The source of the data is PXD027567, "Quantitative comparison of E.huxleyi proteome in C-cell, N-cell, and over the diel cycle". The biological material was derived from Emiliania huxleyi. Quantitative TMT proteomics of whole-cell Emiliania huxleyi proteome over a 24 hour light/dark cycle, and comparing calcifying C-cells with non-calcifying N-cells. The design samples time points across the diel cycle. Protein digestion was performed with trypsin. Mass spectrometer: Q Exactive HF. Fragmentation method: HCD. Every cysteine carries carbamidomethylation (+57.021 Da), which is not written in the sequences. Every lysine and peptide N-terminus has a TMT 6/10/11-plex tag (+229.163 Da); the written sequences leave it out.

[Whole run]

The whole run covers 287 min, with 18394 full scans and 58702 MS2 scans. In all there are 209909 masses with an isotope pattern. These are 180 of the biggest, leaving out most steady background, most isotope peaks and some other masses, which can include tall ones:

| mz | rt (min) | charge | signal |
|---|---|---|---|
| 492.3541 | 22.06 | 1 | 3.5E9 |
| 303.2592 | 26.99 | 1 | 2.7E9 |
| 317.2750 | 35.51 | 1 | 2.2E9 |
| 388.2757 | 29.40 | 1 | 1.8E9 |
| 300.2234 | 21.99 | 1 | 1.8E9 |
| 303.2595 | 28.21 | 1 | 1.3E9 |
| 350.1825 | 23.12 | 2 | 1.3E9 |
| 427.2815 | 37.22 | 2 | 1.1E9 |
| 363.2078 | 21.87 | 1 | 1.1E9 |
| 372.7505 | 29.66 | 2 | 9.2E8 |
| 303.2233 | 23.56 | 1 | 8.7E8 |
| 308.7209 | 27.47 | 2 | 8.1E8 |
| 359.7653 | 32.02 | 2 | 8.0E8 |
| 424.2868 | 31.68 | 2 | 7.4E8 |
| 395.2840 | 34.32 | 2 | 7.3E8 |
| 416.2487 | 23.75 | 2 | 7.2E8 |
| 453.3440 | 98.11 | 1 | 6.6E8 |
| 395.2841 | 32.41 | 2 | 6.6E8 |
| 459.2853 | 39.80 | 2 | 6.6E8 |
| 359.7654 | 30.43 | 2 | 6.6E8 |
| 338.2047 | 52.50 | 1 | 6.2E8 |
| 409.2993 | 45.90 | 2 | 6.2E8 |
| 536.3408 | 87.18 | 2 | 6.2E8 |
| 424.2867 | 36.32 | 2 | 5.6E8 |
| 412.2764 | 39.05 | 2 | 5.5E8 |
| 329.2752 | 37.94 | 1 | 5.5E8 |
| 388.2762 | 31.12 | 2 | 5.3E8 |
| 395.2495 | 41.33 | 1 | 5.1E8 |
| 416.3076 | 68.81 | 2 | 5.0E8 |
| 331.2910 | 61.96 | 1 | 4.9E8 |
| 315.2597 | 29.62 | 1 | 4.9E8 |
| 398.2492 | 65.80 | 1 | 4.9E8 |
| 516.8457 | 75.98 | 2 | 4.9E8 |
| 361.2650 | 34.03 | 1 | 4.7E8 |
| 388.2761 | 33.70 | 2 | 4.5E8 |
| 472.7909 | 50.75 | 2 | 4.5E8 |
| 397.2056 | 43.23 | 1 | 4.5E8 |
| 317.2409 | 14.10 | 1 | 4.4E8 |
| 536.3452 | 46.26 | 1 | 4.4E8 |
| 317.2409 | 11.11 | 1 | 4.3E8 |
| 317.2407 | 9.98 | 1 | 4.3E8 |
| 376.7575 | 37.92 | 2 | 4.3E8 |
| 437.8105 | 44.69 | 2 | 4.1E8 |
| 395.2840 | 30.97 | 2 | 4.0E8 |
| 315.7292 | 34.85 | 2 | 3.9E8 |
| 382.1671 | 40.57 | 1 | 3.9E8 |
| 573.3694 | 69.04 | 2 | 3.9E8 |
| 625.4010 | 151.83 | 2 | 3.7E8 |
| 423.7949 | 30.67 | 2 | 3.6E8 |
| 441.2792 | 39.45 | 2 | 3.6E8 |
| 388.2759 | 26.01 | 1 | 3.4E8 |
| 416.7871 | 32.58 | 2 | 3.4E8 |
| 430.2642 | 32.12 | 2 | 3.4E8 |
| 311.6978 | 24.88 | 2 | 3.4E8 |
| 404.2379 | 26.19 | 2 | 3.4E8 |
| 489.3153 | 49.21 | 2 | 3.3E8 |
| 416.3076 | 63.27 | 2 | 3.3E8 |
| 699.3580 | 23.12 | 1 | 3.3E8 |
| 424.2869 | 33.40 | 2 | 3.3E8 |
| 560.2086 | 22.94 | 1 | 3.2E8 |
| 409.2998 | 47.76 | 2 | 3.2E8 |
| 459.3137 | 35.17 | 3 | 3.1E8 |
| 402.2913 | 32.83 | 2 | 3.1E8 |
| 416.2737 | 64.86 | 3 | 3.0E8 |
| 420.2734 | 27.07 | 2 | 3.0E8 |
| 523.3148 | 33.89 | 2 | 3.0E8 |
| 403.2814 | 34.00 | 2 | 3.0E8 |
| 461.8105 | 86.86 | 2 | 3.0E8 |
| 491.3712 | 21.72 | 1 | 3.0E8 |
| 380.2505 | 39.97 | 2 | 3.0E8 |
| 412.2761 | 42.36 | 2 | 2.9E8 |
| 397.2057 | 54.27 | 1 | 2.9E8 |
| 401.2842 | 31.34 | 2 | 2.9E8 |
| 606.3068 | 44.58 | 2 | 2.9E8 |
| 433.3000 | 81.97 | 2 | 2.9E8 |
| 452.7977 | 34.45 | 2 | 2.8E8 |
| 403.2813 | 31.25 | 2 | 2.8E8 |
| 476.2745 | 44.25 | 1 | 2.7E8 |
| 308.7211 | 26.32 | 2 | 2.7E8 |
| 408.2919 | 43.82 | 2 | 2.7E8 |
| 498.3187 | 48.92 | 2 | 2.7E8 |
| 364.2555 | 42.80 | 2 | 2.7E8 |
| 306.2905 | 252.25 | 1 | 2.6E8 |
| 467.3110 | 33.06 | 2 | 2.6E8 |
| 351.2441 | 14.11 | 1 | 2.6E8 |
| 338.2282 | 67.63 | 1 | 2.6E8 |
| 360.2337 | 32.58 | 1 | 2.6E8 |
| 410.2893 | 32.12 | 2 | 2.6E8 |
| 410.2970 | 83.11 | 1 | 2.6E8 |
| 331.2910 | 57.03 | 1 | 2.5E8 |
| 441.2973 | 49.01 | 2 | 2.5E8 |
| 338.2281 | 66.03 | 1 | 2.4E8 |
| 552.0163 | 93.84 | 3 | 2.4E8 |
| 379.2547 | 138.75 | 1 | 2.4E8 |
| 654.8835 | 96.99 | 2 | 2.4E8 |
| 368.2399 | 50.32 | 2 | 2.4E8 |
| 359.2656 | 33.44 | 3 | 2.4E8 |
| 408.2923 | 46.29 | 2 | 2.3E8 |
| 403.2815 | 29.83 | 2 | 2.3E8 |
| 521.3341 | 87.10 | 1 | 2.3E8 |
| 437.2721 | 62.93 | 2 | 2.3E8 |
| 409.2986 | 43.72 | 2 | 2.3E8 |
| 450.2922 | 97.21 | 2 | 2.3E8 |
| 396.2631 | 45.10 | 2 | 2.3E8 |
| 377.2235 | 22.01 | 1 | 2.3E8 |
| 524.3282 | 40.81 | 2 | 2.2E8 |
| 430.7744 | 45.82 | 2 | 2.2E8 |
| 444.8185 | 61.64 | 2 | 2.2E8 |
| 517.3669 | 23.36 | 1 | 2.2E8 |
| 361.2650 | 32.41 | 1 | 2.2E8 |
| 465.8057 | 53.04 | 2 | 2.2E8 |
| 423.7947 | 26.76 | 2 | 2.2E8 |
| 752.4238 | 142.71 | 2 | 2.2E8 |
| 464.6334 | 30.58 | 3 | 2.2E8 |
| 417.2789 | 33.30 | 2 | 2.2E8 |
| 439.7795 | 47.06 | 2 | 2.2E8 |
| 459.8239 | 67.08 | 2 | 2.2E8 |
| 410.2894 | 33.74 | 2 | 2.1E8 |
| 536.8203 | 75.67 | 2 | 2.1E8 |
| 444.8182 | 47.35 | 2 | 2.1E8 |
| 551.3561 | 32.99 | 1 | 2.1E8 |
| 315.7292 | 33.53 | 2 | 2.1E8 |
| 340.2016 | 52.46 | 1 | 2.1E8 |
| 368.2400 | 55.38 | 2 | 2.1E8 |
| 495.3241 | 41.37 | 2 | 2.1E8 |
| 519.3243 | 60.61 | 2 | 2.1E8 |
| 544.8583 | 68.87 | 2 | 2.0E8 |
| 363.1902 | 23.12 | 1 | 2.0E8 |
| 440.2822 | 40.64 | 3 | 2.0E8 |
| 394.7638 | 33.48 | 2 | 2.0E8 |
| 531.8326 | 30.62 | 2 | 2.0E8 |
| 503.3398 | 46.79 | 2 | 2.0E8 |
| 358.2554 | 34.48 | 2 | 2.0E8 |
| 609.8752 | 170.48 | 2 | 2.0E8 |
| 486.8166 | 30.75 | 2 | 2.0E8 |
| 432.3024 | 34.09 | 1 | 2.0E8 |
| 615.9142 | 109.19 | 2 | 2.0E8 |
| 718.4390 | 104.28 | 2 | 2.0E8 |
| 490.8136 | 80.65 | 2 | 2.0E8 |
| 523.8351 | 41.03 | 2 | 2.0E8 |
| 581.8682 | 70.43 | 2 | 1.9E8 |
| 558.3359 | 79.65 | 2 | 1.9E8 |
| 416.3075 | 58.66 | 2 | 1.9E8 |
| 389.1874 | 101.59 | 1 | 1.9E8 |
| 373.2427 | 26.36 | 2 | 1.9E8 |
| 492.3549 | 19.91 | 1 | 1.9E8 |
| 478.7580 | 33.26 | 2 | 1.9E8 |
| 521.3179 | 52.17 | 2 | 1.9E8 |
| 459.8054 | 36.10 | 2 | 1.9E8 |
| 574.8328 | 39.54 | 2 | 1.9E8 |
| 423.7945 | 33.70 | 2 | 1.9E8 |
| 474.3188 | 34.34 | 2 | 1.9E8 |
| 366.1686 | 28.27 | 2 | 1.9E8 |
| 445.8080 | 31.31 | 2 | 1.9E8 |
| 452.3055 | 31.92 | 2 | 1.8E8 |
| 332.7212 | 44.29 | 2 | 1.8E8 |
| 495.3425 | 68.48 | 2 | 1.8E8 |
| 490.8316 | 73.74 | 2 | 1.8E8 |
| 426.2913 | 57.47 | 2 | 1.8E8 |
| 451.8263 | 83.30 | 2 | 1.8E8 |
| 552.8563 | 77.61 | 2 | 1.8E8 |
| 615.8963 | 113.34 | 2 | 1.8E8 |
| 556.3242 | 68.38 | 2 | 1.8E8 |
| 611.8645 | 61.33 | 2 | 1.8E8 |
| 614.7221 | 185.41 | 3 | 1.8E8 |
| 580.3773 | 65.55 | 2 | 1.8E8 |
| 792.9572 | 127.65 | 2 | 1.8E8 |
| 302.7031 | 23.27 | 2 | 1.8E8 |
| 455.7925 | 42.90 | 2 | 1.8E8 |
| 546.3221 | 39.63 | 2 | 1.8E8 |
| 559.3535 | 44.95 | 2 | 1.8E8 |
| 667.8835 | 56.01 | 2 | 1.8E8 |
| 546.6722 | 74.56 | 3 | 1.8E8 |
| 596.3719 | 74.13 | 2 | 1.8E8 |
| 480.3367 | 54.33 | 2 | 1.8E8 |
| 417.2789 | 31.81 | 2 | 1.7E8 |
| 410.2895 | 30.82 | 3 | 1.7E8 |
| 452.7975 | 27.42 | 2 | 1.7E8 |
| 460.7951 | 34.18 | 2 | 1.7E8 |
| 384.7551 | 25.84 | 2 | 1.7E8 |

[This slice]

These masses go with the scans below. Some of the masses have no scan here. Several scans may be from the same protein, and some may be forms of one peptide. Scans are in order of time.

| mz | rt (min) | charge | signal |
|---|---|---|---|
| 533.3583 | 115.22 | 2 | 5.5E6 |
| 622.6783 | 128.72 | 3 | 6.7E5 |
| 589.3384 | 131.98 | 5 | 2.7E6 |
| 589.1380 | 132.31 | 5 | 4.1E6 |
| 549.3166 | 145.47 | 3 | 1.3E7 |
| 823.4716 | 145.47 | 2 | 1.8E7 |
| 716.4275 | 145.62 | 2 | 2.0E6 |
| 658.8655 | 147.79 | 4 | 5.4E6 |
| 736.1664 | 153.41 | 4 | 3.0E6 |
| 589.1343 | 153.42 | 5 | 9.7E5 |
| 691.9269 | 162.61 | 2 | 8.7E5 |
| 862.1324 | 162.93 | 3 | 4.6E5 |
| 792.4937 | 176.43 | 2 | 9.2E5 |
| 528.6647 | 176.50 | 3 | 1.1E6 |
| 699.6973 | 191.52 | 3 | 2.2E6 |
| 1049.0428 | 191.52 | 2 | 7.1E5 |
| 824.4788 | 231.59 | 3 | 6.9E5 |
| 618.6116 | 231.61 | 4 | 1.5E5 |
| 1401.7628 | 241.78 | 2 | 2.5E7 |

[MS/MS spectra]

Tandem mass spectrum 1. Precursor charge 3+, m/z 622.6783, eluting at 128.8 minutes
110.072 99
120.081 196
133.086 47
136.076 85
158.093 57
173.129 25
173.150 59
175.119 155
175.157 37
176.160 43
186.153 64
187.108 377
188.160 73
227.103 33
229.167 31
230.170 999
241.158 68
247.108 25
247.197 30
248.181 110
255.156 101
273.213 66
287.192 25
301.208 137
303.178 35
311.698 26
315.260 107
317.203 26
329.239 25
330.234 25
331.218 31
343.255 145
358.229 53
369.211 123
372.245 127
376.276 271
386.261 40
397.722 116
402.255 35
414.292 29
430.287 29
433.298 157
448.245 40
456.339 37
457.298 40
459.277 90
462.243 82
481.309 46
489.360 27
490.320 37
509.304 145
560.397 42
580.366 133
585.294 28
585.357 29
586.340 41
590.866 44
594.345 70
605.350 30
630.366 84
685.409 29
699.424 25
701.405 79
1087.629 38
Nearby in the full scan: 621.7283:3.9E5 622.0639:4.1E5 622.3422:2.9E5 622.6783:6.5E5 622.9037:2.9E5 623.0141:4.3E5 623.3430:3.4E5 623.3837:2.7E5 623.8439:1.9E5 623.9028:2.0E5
Suggested sequence: AAHLDGEYTVFGK
Chance of being right: 99%
Other possibilities: none in contention
Fragment matches:
immonium H: 110.072
immonium F: 120.081
immonium Y: 136.076
whole tag: 230.170
b3++: 255.156
a1: 273.213
b1: 301.208
b4++: 311.698
b5++: 369.211
b2: 372.245
y1: 376.276
b6++: 397.722
y2: 433.298
b7++: 462.243
a3: 481.309
b3: 509.304
y3: 580.366
b9-H2O++: 585.294

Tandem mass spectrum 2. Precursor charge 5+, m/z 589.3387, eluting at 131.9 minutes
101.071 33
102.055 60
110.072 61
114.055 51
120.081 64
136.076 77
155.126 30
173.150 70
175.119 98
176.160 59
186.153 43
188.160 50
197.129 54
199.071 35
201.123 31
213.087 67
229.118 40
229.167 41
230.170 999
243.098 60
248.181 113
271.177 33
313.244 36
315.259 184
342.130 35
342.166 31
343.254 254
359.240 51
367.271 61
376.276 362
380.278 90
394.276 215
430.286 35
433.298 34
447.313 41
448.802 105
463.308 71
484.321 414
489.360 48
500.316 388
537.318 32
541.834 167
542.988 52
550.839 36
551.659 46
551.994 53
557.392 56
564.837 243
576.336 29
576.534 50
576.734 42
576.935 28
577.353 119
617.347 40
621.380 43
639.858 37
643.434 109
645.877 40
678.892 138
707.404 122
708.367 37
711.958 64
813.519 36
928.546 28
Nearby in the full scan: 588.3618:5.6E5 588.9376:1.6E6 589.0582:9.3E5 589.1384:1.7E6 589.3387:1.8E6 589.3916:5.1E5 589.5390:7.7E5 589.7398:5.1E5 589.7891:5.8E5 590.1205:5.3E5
Suggested sequence: LSKPDELDGLM(+15.99)DADAYKK isolated at M+1
Chance of being right: 90%
Other possibilities: none in contention
Fragment matches:
immonium E: 102.055
immonium Y: 136.076
int LD-CO: 201.123
int PD: 213.087
int LD: 229.118
whole tag: 230.170
a1: 315.259
int PDE: 342.130
b1: 343.254
y2++: 367.271
y1: 376.276
b3++: 394.276
b2: 430.286
y3++: 448.802
y4++: 484.321
b5++: 500.316
y5++: 541.834
b6++: 564.837
precursor-CH4SO^5: 576.336
precursor-CH4SO^5 13C: 576.534
precursor-CH4SO^5 13C2: 576.734
precursor-CH4SO^5 13C3: 576.935
y6++: 577.353
b7++: 621.380
b8++: 678.892
b9++: 707.404

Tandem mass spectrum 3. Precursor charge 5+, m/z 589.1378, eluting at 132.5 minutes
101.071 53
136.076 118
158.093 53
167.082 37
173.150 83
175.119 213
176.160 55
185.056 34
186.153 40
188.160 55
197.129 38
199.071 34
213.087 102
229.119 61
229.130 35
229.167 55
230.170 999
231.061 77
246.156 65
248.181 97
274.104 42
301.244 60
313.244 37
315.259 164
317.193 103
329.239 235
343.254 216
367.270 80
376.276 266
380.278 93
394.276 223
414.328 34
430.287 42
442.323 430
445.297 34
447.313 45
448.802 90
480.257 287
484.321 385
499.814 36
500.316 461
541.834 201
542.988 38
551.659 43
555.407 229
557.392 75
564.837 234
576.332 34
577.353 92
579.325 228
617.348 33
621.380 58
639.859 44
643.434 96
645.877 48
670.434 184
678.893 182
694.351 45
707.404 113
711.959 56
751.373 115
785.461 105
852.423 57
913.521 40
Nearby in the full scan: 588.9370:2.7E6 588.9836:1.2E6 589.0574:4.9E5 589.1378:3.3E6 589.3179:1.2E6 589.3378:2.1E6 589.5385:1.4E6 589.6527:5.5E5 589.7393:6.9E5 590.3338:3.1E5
Suggested sequence: LSKPDELDGLM(+15.99)DADAYKK
Chance of being right: 90%
Other possibilities: none in contention
Fragment matches:
immonium Y: 136.076
whole tag: 230.170
a1: 315.259
b1: 343.254
y2++: 367.270
y1: 376.276
b3++: 394.276
b2: 430.287
y3++: 448.802
y4++: 484.321
b5++: 500.316
y5++: 541.834
b6++: 564.837
precursor-CH4SO^5: 576.332
y6++: 577.353
b7++: 621.380
b8++: 678.893
b9++: 707.404

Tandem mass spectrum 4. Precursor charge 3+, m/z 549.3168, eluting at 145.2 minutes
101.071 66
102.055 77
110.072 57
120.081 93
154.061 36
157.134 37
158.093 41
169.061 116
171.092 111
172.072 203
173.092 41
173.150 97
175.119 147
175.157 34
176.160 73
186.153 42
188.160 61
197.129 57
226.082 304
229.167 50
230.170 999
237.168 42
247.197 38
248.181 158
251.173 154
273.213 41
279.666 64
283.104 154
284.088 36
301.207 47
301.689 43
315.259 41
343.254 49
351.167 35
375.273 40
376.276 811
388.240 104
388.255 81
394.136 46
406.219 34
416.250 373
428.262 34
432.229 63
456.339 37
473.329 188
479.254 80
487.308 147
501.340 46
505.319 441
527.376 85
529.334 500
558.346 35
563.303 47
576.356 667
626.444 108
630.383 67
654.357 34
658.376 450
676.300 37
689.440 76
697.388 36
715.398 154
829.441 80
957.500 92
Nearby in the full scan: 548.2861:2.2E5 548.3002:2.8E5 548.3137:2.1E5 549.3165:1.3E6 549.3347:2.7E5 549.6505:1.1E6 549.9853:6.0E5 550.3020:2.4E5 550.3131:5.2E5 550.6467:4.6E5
Suggested sequence: WLEGNQLAEK
Chance of being right: 99%
Other possibilities: none in contention
Fragment matches:
immonium Q: 101.071
immonium E: 102.055
int GN: 172.072
whole tag: 230.170
y1: 376.276
a1: 388.255
b1: 416.250
y2-H2O: 487.308
a2: 501.340
y2: 505.319
b2: 529.334
y3-H2O: 558.346
y3: 576.356
a3: 630.383
b3: 658.376
y4: 689.440
b4-H2O: 697.388
b4: 715.398
b5: 829.441
b6: 957.500

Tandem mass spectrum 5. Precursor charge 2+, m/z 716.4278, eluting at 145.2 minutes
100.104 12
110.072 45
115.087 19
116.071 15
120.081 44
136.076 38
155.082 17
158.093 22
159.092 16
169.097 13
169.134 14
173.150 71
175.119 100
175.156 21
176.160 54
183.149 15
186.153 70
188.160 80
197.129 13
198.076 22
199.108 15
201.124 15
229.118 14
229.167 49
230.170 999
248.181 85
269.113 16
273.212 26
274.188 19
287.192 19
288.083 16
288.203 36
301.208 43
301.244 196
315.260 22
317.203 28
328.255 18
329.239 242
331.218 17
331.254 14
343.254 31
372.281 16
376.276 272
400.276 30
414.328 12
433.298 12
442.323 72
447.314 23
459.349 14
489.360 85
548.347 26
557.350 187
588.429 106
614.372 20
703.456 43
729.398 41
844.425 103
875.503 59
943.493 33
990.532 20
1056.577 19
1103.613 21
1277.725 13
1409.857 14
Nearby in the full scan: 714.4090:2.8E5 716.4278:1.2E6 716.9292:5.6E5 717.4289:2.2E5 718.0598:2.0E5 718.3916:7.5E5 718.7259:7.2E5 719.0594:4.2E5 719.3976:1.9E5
Suggested sequence: VLDGDDVLK
Chance of being right: 99%
Other possibilities: none in contention
Fragment matches:
whole tag: 230.170
int DGD: 288.083
a1: 301.244
b1: 329.239
y1: 376.276
a2: 414.328
b2: 442.323
y2: 489.360
b3: 557.350
y3: 588.429
b4: 614.372
y4: 703.456
b5: 729.398
b6: 844.425
y6: 875.503
b7: 943.493
y7: 990.532
b8: 1056.577
y8: 1103.613

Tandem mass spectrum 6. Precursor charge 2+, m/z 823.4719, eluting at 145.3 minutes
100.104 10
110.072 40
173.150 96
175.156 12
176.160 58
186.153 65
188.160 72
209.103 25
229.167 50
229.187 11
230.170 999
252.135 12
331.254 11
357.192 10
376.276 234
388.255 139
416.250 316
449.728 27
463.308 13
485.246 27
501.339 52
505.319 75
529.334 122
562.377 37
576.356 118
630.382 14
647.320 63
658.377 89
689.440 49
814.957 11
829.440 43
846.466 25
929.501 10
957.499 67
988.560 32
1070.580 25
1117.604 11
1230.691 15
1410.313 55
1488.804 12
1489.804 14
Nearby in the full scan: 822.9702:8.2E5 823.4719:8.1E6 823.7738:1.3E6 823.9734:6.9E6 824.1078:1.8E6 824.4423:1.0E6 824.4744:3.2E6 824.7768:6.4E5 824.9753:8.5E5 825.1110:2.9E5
The same neutral mass as scan 4, in a different charge state and at about the same time. Recurring here: that scan's b2, b3, b5, b6, y1, y2, y3 and y4.
Suggested sequence: WLEGNQLAEK
Chance of being right: 99%
Other possibilities: none in contention
Fragment matches:
whole tag: 230.170
y1: 376.276
a1: 388.255
b1: 416.250
a2: 501.339
y2: 505.319
b2: 529.334
y3: 576.356
a3: 630.382
b3: 658.377
y4: 689.440
precursor-NH3++: 814.957
b5: 829.440
a6: 929.501
b6: 957.499
y7: 988.560
b7: 1070.580
y8: 1117.604
y9: 1230.691

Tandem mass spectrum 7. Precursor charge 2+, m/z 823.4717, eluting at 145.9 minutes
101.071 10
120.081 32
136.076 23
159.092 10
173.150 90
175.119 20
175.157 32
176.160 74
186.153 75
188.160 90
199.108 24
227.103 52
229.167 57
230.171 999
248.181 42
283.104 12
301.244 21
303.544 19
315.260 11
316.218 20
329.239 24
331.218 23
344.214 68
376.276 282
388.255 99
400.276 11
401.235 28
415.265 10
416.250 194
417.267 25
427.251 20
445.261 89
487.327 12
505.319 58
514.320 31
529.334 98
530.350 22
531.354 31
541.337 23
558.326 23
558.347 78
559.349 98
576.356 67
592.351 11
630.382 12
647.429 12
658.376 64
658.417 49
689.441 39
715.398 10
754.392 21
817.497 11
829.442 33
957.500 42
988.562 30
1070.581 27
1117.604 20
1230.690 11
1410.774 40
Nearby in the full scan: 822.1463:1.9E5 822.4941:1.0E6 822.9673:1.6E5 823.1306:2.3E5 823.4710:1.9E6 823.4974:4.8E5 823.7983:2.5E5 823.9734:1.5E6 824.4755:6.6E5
The same neutral mass as scan 4, at another charge. Shared peaks include that scan's b3, b4, b5, b6, y1, y2, y3 and y4.
Suggested sequence: WLEGNQLAEK
Chance of being right: 99%
Other possibilities: none in contention
Fragment matches:
immonium Q: 101.071
immonium W: 159.092
whole tag: 230.171
y1: 376.276
a1: 388.255
b1: 416.250
y2: 505.319
b2: 529.334
y3-H2O: 558.347
y3: 576.356
a3: 630.382
b3: 658.376
y4: 689.441
b4: 715.398
y5: 817.497
b5: 829.442
b6: 957.500
y7: 988.562
b7: 1070.581
y8: 1117.604
y9: 1230.690

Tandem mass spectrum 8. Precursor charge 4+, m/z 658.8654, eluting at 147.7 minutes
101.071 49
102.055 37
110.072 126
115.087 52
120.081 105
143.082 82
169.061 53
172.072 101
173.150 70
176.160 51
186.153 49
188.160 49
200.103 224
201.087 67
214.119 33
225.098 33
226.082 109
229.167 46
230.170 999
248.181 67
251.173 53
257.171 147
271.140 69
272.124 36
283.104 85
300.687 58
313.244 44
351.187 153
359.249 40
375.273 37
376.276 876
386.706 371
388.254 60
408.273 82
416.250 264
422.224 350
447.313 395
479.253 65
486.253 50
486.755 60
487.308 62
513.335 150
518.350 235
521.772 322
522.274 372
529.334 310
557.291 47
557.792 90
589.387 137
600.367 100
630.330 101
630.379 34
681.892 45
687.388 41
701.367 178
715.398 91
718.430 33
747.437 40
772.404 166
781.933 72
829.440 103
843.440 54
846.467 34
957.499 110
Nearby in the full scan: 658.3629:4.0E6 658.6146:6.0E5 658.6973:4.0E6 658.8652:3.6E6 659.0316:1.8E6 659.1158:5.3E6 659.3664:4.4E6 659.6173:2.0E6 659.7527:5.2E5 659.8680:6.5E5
Relative to scan 6, this peptide measures about 986.50 Da heavier. Recurring here: scan 6's b1, b2, b5, b6 and y1.
Suggested sequence: WLEGNQLAEKEEFSHK
Chance of being right: 99%
Other possibilities: none in contention
Fragment matches:
immonium Q: 101.071
immonium E: 102.055
immonium H: 110.072
immonium F: 120.081
whole tag: 230.170
y2++: 257.171
y3++: 300.687
y1-NH3: 359.249
y1: 376.276
a1: 388.254
b1: 416.250
y2: 513.335
b2: 529.334
y3: 600.367
a3: 630.379
y7++: 681.892
int AEKE: 687.388
b4: 715.398
y4: 747.437
y9++: 781.933
b5: 829.440
b6: 957.499

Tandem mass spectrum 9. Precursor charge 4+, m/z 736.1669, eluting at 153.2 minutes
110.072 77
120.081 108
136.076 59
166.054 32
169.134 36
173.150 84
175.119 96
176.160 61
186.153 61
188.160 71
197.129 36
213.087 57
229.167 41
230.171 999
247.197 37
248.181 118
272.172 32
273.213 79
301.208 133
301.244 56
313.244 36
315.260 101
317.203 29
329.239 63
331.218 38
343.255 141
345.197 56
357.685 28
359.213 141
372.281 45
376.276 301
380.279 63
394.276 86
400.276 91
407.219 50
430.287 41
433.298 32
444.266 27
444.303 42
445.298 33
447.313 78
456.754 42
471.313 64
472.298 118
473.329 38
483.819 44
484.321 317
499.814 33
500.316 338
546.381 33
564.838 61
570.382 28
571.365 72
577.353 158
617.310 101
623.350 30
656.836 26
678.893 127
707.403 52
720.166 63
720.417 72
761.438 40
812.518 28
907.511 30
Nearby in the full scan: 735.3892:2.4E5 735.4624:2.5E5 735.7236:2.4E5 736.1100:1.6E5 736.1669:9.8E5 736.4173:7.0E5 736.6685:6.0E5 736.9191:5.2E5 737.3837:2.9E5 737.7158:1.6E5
The same neutral mass as scan 3, at another charge, but 21 min later. Shared peaks include scan 3's b3++, b5++, b6++, b8++, b9++, y1, y4++ and y6++.
Suggested sequence: LSKPDELDGLM(+15.99)DADAYKK
Chance of being right: 99%
Other possibilities: none in contention
Fragment matches:
immonium Y: 136.076
whole tag: 230.171
a1: 315.260
b1: 343.255
y1: 376.276
b3++: 394.276
b2: 430.287
y4++: 484.321
b5++: 500.316
b6++: 564.838
y6++: 577.353
b8++: 678.893
b9++: 707.403
precursor-CH4SO++++: 720.166
precursor-CH4SO++++ 13C: 720.417

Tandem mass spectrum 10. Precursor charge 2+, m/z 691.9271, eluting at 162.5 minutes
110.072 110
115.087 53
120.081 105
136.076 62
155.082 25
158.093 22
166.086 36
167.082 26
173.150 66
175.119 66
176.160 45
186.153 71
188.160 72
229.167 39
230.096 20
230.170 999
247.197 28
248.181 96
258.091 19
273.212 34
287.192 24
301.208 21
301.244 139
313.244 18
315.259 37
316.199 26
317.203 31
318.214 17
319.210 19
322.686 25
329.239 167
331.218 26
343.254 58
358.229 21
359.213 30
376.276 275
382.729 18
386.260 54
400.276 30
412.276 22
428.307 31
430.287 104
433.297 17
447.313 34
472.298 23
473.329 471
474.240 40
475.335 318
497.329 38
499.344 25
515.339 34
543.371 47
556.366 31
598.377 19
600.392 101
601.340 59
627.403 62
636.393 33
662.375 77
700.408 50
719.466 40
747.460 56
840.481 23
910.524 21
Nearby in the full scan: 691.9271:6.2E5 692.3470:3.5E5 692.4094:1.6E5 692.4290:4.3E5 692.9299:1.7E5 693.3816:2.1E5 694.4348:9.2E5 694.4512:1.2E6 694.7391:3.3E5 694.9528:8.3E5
Suggested sequence: VTLGFYPK
Chance of being right: 99%
Other possibilities: none in contention
Fragment matches:
immonium F: 120.081
immonium Y: 136.076
whole tag: 230.170
a1: 301.244
b1: 329.239
y1: 376.276
b2-H2O: 412.276
b2: 430.287
y2: 473.329
b3: 543.371
b4: 600.392
y3: 636.393
a5: 719.466
b5: 747.460
y5: 840.481
b6: 910.524

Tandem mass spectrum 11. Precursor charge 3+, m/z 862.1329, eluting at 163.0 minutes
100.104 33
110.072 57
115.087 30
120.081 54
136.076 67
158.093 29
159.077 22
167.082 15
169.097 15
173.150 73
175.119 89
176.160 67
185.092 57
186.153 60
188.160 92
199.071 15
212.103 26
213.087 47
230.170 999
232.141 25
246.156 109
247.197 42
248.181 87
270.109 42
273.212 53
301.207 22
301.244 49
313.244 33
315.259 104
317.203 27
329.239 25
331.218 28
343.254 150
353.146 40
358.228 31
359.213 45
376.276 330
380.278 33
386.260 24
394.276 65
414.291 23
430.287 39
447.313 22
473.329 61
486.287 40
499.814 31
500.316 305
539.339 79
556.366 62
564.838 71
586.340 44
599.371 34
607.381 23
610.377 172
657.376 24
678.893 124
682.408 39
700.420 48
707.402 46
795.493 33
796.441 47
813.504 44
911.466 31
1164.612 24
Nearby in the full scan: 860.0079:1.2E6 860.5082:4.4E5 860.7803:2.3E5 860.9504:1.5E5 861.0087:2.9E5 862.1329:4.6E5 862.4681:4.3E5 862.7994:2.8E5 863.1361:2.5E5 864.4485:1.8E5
Against scan 9, this peptide measures about 357.26 Da lighter. Recurring here: that scan's b1, b2, b3++, b5++, b6++, b8++, b9++ and y1.
Suggested sequence: LSKPDELDGLM(+15.99)DADAYK
Chance of being right: 99%
Other possibilities: none in contention
Fragment matches:
immonium Y: 136.076
whole tag: 230.170
a1: 315.259
b1: 343.254
y1: 376.276
b3++: 394.276
b2: 430.287
b5++: 500.316
y2: 539.339
b6++: 564.838
y3: 610.377
int SKPD: 657.376
b8++: 678.893
b9++: 707.402
y5: 796.441
y6: 911.466
y9-CH4SO: 1164.612

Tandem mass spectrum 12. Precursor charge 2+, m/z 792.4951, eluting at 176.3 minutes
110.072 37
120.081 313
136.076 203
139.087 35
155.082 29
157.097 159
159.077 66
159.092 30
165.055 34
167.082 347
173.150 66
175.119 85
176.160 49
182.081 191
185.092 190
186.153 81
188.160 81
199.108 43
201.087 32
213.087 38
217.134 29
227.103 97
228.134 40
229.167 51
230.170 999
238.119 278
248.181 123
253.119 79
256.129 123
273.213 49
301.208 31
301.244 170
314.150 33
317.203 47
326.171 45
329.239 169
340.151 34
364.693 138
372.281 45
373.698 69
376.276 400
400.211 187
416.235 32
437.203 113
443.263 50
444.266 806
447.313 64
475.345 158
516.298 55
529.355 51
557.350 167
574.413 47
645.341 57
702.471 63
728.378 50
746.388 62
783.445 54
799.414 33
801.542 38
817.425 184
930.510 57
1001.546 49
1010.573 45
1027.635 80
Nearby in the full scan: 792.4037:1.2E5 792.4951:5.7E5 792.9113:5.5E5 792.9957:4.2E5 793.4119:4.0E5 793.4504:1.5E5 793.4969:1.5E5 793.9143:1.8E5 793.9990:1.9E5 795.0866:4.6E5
Suggested sequence: VDLPEVGAVVK
Chance of being right: 99%
Other possibilities: none in contention
Fragment matches:
int VGA: 228.134
whole tag: 230.170
a1: 301.244
int DLP: 326.171
b1: 329.239
y1: 376.276
b2: 444.266
y2: 475.345
a3: 529.355
b3: 557.350
y3: 574.413
y5: 702.471
b5: 783.445
y6: 801.542
b8: 1010.573
y8: 1027.635

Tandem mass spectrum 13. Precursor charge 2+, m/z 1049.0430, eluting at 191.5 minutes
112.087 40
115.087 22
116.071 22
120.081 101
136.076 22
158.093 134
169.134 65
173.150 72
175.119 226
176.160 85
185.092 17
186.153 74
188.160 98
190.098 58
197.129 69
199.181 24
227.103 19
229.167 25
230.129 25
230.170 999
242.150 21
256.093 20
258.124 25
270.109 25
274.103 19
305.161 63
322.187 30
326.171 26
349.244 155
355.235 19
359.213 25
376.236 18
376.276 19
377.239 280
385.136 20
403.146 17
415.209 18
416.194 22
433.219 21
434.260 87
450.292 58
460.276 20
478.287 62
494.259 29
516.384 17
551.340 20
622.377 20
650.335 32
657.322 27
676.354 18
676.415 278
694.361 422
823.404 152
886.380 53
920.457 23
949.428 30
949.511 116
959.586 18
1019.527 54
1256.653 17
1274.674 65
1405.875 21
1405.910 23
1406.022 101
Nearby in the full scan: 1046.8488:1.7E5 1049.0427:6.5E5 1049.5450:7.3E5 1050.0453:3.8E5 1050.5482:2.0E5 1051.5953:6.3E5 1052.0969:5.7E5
Suggested sequence: FTTDEPVEGTDLIQFR
Chance of being right: 99%
Other possibilities: none in contention
Fragment matches:
immonium R-NH3: 112.087
immonium F: 120.081
y1-NH3: 158.093
int PV-CO: 169.134
y1: 175.119
int PV: 197.129
int EP: 227.103
whole tag: 230.170
int IQ: 242.150
int GTD-H2O: 256.093
int GTD: 274.103
y2-NH3: 305.161
y2: 322.187
int EPV: 326.171
a1: 349.244
int LIQ: 355.235
b1: 377.239
int EGTD: 403.146
y3-NH3: 433.219
a2: 450.292
b2-H2O: 460.276
b2: 478.287
a3: 551.340
b4-H2O: 676.354
y5: 676.415
b4: 694.361
b5: 823.404
b6: 920.457
y8: 949.511
b7: 1019.527
y11: 1274.674

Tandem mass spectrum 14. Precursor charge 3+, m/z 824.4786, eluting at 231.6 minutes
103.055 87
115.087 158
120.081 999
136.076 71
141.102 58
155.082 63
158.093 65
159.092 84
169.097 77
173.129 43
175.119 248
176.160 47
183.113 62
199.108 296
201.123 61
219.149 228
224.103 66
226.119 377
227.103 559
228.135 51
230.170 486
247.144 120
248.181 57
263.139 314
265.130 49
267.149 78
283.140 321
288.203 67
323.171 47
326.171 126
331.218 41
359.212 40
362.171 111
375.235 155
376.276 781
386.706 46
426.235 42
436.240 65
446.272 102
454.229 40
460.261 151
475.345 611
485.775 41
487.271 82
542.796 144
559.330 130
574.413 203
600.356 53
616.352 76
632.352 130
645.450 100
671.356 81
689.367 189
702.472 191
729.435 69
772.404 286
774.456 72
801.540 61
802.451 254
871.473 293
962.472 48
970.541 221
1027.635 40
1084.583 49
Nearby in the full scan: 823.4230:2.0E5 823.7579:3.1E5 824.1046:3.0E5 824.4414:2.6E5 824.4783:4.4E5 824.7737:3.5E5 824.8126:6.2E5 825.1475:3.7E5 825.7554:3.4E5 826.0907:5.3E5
Relative to scan 12, the neutral mass is about 887.44 Da heavier. The peaks in common include scan 12's y1, y2, y3, y5, y6 and y8.
Suggested sequence: EQLGDVVFVDLPEVGAVVK
Chance of being right: 99%
Other possibilities: none in contention
Fragment matches:
immonium F: 120.081
int VGA: 228.135
whole tag: 230.170
int DLP: 326.171
a1: 331.218
b1: 359.212
int FVD: 362.171
y1: 376.276
int PEVGA: 454.229
y2: 475.345
b2: 487.271
y3: 574.413
b3: 600.356
y4: 645.450
y5: 702.472
b5: 772.404
y6: 801.540
b6: 871.473
b7: 970.541
y8: 1027.635

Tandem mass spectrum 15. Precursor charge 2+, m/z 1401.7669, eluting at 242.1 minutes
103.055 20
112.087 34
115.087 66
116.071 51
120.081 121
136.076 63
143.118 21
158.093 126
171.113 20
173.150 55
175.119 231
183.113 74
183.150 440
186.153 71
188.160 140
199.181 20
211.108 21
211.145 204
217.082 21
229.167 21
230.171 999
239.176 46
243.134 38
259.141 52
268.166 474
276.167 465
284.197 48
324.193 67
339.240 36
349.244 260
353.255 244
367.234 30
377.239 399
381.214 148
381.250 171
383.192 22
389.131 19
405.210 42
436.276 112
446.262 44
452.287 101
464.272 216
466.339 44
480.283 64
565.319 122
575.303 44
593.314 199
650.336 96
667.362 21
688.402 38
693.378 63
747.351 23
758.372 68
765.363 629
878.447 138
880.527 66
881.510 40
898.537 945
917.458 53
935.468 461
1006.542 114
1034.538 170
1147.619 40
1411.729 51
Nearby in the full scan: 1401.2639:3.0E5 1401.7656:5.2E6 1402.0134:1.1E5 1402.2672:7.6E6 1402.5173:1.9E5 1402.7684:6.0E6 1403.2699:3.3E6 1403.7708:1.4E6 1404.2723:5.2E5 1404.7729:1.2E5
Suggested sequence: no confident match

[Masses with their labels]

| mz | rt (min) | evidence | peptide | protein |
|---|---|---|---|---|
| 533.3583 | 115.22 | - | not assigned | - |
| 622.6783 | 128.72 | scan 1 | AAHLDGEYTVFGK | CYP15 |
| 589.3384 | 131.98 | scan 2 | LSKPDELDGLM(+15.99)DADAYKK isolated at M+1 | Glycine cleavage system H protein (R1DPK6) |
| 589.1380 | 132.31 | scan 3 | LSKPDELDGLM(+15.99)DADAYKK | Glycine cleavage system H protein (R1DPK6) |
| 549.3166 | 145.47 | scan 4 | WLEGNQLAEK | Heat shock protein 70 (R1DD63) |
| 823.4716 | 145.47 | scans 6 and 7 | WLEGNQLAEK | Heat shock protein 70 (R1DD63) |
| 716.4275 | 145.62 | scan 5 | VLDGDDVLK | CYP15 |
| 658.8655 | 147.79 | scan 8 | WLEGNQLAEKEEFSHK | Heat shock protein 70 (R1DD63) |
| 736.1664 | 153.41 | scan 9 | LSKPDELDGLM(+15.99)DADAYKK | Glycine cleavage system H protein (R1DPK6) |
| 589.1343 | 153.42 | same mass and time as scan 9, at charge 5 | LSKPDELDGLM(+15.99)DADAYKK | Glycine cleavage system H protein (R1DPK6) |
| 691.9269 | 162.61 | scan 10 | VTLGFYPK | CYP15 |
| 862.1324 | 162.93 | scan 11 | LSKPDELDGLM(+15.99)DADAYK | Glycine cleavage system H protein (R1DPK6) |
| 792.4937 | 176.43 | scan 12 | VDLPEVGAVVK | Glycine cleavage system H protein (R1DPK6) |
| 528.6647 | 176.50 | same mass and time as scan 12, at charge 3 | VDLPEVGAVVK | Glycine cleavage system H protein (R1DPK6) |
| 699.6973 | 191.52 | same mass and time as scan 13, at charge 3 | FTTDEPVEGTDLIQFR | Thioredoxin domain-containing protein (R1F0R1) |
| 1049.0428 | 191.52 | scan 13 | FTTDEPVEGTDLIQFR | Thioredoxin domain-containing protein (R1F0R1) |
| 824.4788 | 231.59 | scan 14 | EQLGDVVFVDLPEVGAVVK | Glycine cleavage system H protein (R1DPK6) |
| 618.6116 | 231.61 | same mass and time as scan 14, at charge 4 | EQLGDVVFVDLPEVGAVVK | Glycine cleavage system H protein (R1DPK6) |
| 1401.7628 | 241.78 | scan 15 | not assigned | - |

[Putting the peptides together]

- Scans 1, 5 and 10: 3 peptides of Peptidyl-prolyl cis-trans isomerase (CYP15, R1F7B7). These scans cover residues 87-94 and 188-209 of its 243 residues.
- Scans 2, 3, 9, 11, 12 and 14: 4 peptides of Glycine cleavage system H protein (EMIHUDRAFT_433753, R1DPK6). These scans cover residues 58-76 and 130-147 of its 151 residues.
- Scans 4, 6, 7 and 8: 2 peptides of Heat shock protein 70 (EMIHUDRAFT_441734, R1DD63). These scans cover residues 586-601 of its 653 residues.